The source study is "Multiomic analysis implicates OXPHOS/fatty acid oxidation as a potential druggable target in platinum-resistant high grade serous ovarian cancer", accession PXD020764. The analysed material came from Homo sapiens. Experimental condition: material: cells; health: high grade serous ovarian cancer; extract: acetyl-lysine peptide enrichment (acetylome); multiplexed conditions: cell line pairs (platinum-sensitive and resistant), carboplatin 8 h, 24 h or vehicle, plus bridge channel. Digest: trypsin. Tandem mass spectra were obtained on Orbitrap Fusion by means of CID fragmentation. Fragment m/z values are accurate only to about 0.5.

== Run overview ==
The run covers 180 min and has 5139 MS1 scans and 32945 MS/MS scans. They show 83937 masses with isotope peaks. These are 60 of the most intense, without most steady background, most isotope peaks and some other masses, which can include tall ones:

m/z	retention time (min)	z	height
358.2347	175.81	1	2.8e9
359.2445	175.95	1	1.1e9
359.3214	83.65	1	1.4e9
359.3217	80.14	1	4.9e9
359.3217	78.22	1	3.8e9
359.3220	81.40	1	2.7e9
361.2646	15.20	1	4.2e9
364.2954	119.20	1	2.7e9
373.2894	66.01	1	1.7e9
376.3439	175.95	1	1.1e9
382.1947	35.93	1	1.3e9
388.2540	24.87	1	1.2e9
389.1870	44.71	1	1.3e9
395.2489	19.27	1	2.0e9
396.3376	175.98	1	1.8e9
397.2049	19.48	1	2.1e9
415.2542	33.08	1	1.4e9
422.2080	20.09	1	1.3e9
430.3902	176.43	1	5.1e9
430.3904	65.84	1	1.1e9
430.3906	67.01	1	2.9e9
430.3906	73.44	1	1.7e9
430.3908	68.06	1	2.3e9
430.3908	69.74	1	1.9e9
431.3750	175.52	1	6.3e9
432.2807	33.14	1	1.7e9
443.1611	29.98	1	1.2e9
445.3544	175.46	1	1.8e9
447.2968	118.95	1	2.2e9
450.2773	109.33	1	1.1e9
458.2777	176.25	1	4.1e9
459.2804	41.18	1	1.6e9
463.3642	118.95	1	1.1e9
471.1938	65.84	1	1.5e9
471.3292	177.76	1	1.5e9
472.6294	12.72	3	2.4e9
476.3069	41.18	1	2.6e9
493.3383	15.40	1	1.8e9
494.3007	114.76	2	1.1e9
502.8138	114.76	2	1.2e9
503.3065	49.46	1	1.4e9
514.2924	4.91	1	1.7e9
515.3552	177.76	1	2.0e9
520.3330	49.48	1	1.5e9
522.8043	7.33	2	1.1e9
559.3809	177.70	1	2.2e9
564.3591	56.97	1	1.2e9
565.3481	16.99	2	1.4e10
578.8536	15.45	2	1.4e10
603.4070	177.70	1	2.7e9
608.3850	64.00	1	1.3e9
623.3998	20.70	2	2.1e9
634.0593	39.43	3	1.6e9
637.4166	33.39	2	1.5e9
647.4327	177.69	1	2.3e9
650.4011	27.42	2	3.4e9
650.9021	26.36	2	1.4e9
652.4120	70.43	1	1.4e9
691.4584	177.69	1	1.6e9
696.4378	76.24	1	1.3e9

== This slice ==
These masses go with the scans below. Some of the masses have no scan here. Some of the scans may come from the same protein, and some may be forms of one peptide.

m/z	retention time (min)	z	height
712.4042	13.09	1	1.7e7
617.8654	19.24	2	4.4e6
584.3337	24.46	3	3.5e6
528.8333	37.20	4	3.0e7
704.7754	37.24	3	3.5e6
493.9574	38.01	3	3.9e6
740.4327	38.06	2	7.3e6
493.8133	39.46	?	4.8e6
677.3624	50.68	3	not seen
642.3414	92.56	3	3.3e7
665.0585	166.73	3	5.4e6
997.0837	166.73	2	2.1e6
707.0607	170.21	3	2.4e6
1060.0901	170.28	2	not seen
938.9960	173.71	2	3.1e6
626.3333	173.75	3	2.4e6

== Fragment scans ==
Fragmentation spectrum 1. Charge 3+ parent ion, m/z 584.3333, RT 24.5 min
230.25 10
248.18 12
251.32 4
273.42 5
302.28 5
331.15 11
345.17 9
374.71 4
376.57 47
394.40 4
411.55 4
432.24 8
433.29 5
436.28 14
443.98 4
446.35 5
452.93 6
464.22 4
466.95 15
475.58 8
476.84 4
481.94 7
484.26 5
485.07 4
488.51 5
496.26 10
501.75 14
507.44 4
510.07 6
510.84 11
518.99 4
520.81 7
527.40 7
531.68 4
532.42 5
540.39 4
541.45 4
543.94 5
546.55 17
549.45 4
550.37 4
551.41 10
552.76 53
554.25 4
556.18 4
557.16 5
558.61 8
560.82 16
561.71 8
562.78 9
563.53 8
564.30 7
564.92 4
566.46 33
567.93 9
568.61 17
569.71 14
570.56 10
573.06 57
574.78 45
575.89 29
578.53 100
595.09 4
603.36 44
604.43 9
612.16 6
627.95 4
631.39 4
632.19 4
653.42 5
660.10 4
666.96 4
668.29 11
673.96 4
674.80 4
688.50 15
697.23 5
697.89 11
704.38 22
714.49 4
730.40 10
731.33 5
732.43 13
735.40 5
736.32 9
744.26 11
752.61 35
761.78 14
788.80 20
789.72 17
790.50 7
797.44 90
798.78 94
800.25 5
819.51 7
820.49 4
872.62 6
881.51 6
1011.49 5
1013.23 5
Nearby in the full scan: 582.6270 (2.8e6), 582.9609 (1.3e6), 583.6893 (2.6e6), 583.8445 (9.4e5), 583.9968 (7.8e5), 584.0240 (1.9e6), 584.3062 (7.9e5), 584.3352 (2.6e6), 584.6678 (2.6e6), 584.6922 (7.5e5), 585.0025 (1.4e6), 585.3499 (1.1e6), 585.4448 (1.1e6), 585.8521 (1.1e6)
Interpretation: (tmt)-DRFVGQSEGK(ac)K(tmt) (prob. 99%)
Peak assignments: 578.53 [p-H2O^3], 552.76 [y8^2], 376.57 [y1], 574.78 [b8^2], 603.36 [y3 or b9^2], 704.38 [y10^2], 546.55 [y2], 688.50 [b10^2], 466.95 [b6^2], 732.43 [y4], 345.17 [b1], 819.51 [y5], 820.49 [y5 M+1]

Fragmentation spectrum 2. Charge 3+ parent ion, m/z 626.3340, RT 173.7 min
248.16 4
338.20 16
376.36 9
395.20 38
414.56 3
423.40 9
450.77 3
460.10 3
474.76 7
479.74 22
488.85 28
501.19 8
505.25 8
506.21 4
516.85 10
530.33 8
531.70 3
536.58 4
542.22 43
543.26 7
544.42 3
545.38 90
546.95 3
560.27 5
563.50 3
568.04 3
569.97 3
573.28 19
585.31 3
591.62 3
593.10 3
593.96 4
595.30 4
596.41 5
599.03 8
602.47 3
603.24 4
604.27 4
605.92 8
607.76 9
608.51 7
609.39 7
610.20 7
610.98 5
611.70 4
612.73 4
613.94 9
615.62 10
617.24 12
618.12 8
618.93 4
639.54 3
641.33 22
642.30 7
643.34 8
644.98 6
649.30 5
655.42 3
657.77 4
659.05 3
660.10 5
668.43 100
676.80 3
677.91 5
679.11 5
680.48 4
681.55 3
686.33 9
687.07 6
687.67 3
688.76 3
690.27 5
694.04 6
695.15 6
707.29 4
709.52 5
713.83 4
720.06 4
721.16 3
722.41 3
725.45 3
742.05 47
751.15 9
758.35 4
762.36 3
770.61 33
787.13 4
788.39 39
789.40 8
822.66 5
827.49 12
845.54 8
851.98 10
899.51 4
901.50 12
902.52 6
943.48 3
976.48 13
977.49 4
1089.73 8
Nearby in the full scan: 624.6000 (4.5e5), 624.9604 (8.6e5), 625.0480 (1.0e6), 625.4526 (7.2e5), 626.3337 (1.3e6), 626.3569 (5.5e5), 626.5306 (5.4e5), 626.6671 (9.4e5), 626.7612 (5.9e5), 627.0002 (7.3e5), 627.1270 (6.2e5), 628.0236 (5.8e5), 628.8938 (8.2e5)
Interpretation: (tmt)-SNVIDSMLFVFGYR (prob. 99%)
Peak assignments: 668.43 [b10^2], 545.38 [b8^2], 742.05 [b11^2], 542.22 [y4], 788.39 [y6], 395.20 [y3], 770.61 [b12^2], 488.85 [b7^2], 479.74 [b7-H2O^2], 641.33 [y5], 338.20 [y2], 976.48 [b7], 901.50 [y7], 827.49 [b6-H2O], 851.98 [b13^2], 516.85 [y8^2], 423.40 [b6^2], 789.40 [y6 M+1], 530.33 [b3], 643.34 [b4], 845.54 [b6], 543.26 [y4 M+1], 642.30 [y5 M+1], 902.52 [y7 M+1], 560.27 [y9^2], 758.35 [b5], 977.49 [b7 M+1]

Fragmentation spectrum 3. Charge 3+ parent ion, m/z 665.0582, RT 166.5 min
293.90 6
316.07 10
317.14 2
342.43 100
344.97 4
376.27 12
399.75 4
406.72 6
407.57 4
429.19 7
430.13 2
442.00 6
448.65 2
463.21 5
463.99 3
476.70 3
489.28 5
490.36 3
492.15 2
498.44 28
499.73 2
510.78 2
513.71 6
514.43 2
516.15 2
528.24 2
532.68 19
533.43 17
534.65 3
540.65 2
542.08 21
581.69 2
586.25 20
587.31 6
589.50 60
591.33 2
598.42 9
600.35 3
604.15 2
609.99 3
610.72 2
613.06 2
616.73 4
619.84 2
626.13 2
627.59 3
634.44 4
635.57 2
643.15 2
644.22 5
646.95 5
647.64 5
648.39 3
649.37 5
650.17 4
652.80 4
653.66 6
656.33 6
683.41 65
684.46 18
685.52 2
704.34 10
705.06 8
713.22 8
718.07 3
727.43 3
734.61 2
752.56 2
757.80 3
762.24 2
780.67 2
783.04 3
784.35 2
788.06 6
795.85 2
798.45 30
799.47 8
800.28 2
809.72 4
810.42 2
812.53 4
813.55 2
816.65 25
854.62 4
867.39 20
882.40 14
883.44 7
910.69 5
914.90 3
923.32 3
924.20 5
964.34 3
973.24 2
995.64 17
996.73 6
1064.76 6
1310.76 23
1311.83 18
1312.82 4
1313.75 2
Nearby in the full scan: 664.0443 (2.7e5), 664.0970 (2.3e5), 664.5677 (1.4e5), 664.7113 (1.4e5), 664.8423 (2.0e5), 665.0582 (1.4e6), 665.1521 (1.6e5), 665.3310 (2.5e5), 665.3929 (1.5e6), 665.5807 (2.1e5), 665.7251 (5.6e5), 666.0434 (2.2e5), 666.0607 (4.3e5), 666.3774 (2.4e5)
Interpretation: (tmt)-QMFFVISLDPPIK(tmt) (prob. 99%)
Peak assignments: 342.43 [y4^2], 683.41 [y4], 589.50 [b8-H2O^2], 798.45 [y5], 498.44 [b6^2], 1310.76 [b9], 542.08 [b7^2], 586.25 [y3], 532.68 [b7-H2O^2], 684.46 [y4 M+1], 1311.83 [b9 M+1], 995.64 [b6], 882.40 [b5], 376.27 [y1], 704.34 [b10^2], 598.42 [b8^2], 799.47 [y5 M+1], 883.44 [b5 M+1], 996.73 [b6 M+1], 587.31 [y3 M+1], 499.73 [y7^2]

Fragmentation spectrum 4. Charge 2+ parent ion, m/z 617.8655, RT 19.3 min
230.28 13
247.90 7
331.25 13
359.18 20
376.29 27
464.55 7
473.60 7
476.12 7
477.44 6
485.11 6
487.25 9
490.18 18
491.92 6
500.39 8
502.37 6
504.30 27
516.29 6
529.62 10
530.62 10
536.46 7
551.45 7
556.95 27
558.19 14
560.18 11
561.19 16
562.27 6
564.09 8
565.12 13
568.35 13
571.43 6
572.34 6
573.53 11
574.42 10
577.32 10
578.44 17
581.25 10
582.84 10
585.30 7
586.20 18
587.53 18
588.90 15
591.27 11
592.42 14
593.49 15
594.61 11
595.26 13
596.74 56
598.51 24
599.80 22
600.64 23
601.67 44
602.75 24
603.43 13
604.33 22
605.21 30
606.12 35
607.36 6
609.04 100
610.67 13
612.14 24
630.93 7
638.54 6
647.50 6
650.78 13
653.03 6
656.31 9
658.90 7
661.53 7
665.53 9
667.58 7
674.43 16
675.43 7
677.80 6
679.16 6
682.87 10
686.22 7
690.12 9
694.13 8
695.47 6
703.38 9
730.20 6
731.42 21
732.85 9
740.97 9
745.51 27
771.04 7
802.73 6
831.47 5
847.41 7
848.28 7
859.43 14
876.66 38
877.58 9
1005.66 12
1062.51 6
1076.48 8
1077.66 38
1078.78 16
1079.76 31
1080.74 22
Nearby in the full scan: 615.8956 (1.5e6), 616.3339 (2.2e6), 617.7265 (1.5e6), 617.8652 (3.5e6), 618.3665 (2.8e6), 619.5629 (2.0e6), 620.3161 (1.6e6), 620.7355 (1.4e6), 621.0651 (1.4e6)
Interpretation: unidentified

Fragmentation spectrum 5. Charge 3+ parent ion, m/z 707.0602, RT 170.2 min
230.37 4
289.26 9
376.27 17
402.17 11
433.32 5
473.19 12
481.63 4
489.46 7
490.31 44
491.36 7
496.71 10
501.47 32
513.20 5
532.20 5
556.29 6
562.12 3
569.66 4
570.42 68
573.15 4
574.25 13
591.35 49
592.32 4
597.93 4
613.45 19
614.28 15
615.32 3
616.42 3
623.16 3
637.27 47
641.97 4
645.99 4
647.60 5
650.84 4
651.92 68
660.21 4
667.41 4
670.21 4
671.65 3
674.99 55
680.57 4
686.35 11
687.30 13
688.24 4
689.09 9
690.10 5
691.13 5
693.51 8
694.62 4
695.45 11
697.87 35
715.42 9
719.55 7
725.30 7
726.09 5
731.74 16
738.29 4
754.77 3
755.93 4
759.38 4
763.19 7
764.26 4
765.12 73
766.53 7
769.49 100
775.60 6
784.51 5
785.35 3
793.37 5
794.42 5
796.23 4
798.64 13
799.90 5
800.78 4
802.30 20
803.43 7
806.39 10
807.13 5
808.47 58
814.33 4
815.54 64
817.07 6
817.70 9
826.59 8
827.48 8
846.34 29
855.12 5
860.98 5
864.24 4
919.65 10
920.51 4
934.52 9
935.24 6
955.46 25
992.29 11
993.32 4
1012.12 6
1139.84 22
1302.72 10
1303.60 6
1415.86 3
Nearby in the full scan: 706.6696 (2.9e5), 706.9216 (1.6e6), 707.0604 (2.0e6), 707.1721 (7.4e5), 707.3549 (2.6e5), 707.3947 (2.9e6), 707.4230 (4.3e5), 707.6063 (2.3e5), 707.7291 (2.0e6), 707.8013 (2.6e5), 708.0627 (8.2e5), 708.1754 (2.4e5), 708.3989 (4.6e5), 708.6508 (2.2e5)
Interpretation: (tmt)-LNEFMAGFYIITNK(tmt) (prob. 99%)
Peak assignments: 765.12 [b11^2], 570.42 [b8^2], 651.92 [b9^2], 815.54 [b12^2], 591.35 [y3], 490.31 [y2], 846.34 [b5-H2O], 376.27 [y1], 687.30 [y4-NH3], 574.25 [y3-NH3], 473.19 [y2-NH3], 686.35 [y4-H2O], 992.29 [b7], 496.71 [b7^2], 806.39 [b12-H2O^2], 1302.72 [b9], 817.70 [y5], 715.42 [b4-H2O], 491.36 [y2 M+1], 1303.60 [b9 M+1], 993.32 [b7 M+1], 688.24 [y4-NH3 M+1], 592.32 [y3 M+1], 1415.86 [b10]

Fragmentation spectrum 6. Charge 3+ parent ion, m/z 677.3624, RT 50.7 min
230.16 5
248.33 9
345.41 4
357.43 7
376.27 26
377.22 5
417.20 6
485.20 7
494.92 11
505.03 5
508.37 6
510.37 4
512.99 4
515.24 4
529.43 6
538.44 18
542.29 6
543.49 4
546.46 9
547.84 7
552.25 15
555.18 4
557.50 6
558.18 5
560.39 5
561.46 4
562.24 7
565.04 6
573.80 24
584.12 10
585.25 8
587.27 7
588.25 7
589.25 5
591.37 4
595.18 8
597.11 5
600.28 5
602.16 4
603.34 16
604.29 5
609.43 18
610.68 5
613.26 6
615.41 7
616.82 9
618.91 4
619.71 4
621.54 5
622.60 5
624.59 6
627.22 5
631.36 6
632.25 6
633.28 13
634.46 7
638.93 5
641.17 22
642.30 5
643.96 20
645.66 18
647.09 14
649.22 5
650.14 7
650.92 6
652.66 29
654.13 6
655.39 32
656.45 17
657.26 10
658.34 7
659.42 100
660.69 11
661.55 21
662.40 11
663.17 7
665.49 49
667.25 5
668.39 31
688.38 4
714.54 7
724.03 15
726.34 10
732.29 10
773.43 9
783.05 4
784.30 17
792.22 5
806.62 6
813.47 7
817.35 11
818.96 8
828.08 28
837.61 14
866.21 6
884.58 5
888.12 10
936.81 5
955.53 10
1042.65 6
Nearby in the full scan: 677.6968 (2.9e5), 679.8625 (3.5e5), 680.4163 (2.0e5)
Interpretation: (ac)-AAATGAVAASAASGQAEGK(ac)K(tmt) (prob. 99%)
Peak assignments: 655.39 [b8], 828.08 [b19^2], 376.27 [y1], 573.80 [y9^2], 643.96 [y11-H2O^2], 538.44 [y8^2], 609.43 [y10^2], 656.45 [b8 M+1], 603.34 [y3], 724.03 [y13^2], 837.61 [y16^2], 494.92 [y7^2], 726.34 [b9], 888.12 [y17^2], 584.12 [b7], 955.53 [b12], 732.29 [y4], 546.46 [y2], 773.43 [y14^2], 818.96 [b19-H2O^2], 813.47 [b10], 485.20 [b6], 1042.65 [b13], 604.29 [y3 M+1], 884.58 [b11], 377.22 [y1 M+1]

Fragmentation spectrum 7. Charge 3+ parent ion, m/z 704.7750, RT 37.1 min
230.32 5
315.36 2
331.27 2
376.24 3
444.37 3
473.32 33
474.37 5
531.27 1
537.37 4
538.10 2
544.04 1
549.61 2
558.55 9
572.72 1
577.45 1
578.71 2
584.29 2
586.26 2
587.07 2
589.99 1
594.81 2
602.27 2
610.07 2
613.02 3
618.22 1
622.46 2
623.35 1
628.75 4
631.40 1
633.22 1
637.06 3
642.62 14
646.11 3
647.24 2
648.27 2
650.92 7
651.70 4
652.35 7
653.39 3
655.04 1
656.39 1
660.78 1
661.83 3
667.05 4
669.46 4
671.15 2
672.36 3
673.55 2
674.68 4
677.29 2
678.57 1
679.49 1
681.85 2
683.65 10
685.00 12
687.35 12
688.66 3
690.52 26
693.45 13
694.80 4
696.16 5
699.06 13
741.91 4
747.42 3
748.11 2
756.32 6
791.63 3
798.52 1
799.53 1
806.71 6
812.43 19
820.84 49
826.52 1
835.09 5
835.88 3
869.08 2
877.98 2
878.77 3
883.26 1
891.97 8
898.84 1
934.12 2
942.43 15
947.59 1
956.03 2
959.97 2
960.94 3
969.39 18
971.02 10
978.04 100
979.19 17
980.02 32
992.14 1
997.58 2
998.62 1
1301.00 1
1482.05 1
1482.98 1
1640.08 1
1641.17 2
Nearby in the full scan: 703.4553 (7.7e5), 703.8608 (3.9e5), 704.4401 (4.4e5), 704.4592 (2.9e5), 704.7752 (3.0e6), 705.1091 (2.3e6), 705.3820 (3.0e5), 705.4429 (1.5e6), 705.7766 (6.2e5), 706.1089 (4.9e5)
Interpretation: (tmt)-TISK(tmt)ARGQPLEPK(tmt) (prob. 99%)
Peak assignments: 820.84 [b11^2], 473.32 [y2], 690.52 [b9-H2O^2], 812.43 [y5], 942.43 [b5-NH3], 699.06 [p-H2O^3], 558.55 [b6^2], 650.92 [b8^2], 756.32 [b10^2], 474.37 [y2 M+1], 835.09 [y11^2], 791.63 [y10^2], 613.02 [y9^2], 376.24 [y1], 444.37 [b2], 587.07 [b7^2], 997.58 [y7], 584.29 [y3-H2O], 998.62 [y7 M+1]

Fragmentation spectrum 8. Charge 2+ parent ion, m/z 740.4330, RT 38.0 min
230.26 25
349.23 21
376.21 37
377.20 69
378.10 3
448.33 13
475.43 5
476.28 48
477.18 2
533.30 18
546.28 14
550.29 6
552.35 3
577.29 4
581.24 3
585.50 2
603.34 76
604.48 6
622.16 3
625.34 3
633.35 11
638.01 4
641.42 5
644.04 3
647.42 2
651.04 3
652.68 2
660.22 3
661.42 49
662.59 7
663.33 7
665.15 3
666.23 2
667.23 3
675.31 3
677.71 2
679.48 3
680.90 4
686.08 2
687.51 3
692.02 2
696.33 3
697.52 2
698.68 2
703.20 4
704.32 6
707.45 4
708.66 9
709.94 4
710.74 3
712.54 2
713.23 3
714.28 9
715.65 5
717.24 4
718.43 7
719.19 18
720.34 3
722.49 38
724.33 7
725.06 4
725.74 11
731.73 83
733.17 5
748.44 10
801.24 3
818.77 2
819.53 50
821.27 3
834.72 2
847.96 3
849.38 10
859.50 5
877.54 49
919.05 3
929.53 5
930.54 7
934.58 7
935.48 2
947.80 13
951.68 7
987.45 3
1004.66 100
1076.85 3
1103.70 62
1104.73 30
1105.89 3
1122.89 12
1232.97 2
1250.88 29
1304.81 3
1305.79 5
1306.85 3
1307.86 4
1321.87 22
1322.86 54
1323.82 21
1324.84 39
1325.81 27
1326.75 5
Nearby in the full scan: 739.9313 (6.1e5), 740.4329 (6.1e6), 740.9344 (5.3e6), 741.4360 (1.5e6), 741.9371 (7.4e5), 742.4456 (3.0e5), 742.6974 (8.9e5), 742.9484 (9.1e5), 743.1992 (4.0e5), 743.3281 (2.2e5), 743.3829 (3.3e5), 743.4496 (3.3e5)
Against scan 1, the neutral mass is about 271.13 Da lighter. Recurring here: that scan's y1, y2 and y5.
Interpretation: (tmt)-FVGQSEGK(ac)K(tmt) (prob. 99%)
Peak assignments: 1004.66 [y7], 731.73 [p-H2O^2], 603.34 [y3], 377.20 [b1], 1103.70 [y8], 819.53 [y5], 661.42 [b4], 877.54 [b6], 476.28 [b2], 376.21 [y1], 1104.73 [y8 M+1], 349.23 [a1], 533.30 [b3], 546.28 [y2], 947.80 [y6], 448.33 [a2], 633.35 [a4], 748.44 [b5], 934.58 [b7], 930.54 [y6-NH3], 662.59 [b4 M+1], 604.48 [y3 M+1], 859.50 [b6-H2O], 929.53 [y6-H2O], 378.10 [b1 M+1], 935.48 [b7 M+1], 477.18 [b2 M+1], 585.50 [y3-H2O]

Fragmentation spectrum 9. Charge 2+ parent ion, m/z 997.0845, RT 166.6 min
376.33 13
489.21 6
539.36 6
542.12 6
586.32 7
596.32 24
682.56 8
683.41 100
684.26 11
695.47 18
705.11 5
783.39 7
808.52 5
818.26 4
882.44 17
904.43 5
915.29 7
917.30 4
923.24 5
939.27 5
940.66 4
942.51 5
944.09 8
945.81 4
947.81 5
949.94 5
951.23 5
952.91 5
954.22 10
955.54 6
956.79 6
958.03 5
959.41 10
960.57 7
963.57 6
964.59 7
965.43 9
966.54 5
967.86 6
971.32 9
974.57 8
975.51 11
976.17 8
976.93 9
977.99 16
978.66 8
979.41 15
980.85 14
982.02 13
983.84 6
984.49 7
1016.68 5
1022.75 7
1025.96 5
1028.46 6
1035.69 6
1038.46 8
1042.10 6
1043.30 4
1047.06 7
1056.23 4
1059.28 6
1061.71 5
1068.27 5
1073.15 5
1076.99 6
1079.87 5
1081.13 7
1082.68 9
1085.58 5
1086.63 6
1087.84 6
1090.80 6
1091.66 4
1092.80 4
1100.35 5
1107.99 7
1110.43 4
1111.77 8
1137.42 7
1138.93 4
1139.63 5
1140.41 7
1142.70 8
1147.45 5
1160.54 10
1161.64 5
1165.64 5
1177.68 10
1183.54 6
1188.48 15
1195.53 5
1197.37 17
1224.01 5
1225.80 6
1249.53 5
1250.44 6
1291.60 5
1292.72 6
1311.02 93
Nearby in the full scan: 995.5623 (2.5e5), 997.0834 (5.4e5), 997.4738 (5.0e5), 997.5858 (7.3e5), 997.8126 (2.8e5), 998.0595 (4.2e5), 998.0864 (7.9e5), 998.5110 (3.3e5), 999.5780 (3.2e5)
The same neutral mass as scan 3, at another charge and at about the same time. Recurring here: scan 3's b5, b9, y1, y3 and y4.
Interpretation: (tmt)-QMFFVISLDPPIK(tmt) (prob. 99%)
Peak assignments: 683.41 [y4], 1311.02 [b9], 882.44 [b5], 376.33 [y1], 684.26 [y4 M+1], 1177.68 [b8-H2O], 1082.68 [b7], 978.66 [b6-NH3], 1111.77 [y8], 783.39 [b4], 586.32 [y3], 1292.72 [b9-H2O]

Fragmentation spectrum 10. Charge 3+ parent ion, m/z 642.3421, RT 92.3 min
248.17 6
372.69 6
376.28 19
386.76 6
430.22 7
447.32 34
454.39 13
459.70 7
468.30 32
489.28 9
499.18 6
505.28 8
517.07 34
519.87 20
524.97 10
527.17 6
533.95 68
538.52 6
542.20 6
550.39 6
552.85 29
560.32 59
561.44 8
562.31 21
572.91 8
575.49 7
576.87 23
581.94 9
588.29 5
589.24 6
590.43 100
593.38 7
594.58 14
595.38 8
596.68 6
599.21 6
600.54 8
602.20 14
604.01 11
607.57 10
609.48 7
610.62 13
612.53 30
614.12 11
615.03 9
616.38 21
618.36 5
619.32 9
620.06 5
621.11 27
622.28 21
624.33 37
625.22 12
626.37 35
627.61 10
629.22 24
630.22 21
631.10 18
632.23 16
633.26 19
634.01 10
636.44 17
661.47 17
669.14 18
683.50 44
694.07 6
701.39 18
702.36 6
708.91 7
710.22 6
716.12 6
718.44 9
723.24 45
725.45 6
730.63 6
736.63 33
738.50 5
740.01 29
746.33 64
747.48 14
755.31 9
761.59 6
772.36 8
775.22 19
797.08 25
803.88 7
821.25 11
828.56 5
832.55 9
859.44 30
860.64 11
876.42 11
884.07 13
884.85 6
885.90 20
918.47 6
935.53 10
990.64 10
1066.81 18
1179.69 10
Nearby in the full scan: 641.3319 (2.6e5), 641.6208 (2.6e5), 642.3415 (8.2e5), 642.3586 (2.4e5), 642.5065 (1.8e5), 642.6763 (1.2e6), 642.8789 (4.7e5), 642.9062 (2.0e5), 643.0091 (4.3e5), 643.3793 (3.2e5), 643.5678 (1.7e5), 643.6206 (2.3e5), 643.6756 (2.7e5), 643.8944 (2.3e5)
Interpretation: (tmt)-RPMSAYMLWLNASR (prob. 99%)
Peak assignments: 590.43 [b8^2], 533.95 [b7^2], 746.33 [y6], 560.32 [y5], 683.50 [b9^2], 447.32 [y4], 468.30 [b6^2], 612.53 [y10^2], 859.44 [y7], 740.01 [b10^2], 797.08 [b11^2], 701.39 [b4], 636.44 [p-H2O^3], 747.48 [y6 M+1], 876.42 [b13^2], 935.53 [b6], 990.64 [y8], 1179.69 [b8], 524.97 [b7-H2O^2], 755.31 [b5-NH3], 832.55 [b12^2], 772.36 [b5], 561.44 [y5 M+1], 386.76 [b5^2], 918.47 [b6-NH3], 702.36 [b4 M+1], 542.20 [y5-H2O]

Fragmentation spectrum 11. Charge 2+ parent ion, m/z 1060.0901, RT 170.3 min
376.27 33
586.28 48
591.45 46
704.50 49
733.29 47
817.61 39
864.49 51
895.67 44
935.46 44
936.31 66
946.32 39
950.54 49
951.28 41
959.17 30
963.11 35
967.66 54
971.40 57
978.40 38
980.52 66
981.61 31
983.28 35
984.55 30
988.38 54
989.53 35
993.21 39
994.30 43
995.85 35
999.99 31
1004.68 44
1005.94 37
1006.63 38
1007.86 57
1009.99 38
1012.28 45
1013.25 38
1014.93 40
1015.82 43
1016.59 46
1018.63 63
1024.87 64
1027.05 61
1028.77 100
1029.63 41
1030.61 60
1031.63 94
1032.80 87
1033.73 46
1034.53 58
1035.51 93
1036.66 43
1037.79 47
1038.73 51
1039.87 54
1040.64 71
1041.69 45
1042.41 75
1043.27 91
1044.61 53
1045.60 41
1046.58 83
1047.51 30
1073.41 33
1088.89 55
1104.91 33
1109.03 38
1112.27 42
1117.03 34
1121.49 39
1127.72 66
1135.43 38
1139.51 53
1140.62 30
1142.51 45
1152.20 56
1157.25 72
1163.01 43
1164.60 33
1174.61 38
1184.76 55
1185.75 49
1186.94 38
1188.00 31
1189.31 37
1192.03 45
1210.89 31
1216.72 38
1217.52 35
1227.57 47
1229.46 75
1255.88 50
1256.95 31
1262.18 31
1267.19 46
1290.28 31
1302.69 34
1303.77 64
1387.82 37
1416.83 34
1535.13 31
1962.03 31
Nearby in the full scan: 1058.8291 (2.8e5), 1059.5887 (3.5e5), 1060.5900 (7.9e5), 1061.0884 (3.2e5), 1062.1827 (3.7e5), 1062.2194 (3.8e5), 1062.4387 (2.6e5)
The same neutral mass as scan 5, at another charge and at about the same time. Shared peaks include scan 5's b9, y1, y3 and y5.
Interpretation: (tmt)-LNEFMAGFYIITNK(tmt) (prob. 90%)
Peak assignments: 1127.72 [y7], 980.52 [y6], 1184.76 [y8], 1139.51 [b8], 864.49 [b5], 1255.88 [y9], 1185.75 [y8 M+1], 704.50 [y4], 586.28 [b3], 733.29 [b4], 591.45 [y3], 935.46 [b6], 817.61 [y5], 1302.69 [b9], 376.27 [y1], 1256.95 [y9 M+1], 981.61 [y6 M+1], 1140.62 [b8 M+1]

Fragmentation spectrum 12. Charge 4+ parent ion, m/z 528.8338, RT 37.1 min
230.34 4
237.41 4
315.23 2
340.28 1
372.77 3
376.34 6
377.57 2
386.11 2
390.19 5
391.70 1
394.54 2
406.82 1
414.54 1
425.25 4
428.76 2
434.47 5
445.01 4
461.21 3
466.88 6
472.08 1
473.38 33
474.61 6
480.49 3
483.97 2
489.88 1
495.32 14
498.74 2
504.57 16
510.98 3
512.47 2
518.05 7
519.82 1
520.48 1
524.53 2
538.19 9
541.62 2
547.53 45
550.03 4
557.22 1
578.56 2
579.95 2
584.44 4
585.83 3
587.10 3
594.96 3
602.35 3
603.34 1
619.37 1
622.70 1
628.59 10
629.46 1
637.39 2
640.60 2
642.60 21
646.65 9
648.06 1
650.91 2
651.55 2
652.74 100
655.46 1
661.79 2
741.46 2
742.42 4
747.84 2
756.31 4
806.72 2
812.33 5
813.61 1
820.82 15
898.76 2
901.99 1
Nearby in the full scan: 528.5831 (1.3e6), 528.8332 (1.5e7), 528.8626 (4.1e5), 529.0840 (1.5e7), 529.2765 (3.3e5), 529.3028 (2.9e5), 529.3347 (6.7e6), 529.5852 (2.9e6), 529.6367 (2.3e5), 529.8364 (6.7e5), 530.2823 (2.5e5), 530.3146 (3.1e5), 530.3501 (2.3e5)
Same neutral mass as scan 7, at another charge and at about the same time. Shared peaks include that scan's b7^2, b11^2, y1 and y2.
Interpretation: (tmt)-TISK(tmt)ARGQPLEPK(tmt) (prob. 99%)
Peak assignments: 547.53 [b11^3], 473.38 [y2], 504.57 [b10^3], 820.82 [b11^2], 376.34 [y1], 584.44 [y3-H2O], 602.35 [y3], 587.10 [b7^2], 603.34 [y3 M+1]

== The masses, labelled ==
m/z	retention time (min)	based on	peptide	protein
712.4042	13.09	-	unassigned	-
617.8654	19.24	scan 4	unassigned	-
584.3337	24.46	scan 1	(tmt)-DRFVGQSEGK(ac)K(tmt)	SLTM
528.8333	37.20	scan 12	(tmt)-TISK(tmt)ARGQPLEPK(tmt)	-
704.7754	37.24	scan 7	(tmt)-TISK(tmt)ARGQPLEPK(tmt)	-
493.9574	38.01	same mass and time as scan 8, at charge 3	(tmt)-FVGQSEGK(ac)K(tmt)	SLTM
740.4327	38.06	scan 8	(tmt)-FVGQSEGK(ac)K(tmt)	SLTM
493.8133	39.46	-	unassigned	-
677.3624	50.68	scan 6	(ac)-AAATGAVAASAASGQAEGK(ac)K(tmt)	SLTM
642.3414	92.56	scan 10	(tmt)-RPMSAYMLWLNASR	SSRP1
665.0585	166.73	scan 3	(tmt)-QMFFVISLDPPIK(tmt)	SSRP1
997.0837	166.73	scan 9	(tmt)-QMFFVISLDPPIK(tmt)	SSRP1
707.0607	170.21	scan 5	(tmt)-LNEFMAGFYIITNK(tmt)	SMC4
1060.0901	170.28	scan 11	(tmt)-LNEFMAGFYIITNK(tmt)	SMC4
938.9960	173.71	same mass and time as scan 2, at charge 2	(tmt)-SNVIDSMLFVFGYR	SMC4
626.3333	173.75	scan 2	(tmt)-SNVIDSMLFVFGYR	SMC4

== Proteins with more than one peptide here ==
- Scans 1, 6 and 8: 3 peptides of SAFB-like transcription modulator (SLTM, Q9NWH9). These scans cover residues 2-21 and 794-804 of its 1034 residues.
- Scans 2, 5 and 11: 2 peptides of Structural maintenance of chromosomes protein 4 (SMC4, Q9NTJ3). These scans cover residues 120-133 and 1132-1145 of its 1288 residues.
- Scans 3, 9 and 10: 2 peptides of FACT complex subunit SSRP1 (SSRP1, Q08945). These scans cover residues 252-264 and 549-562 of its 709 residues.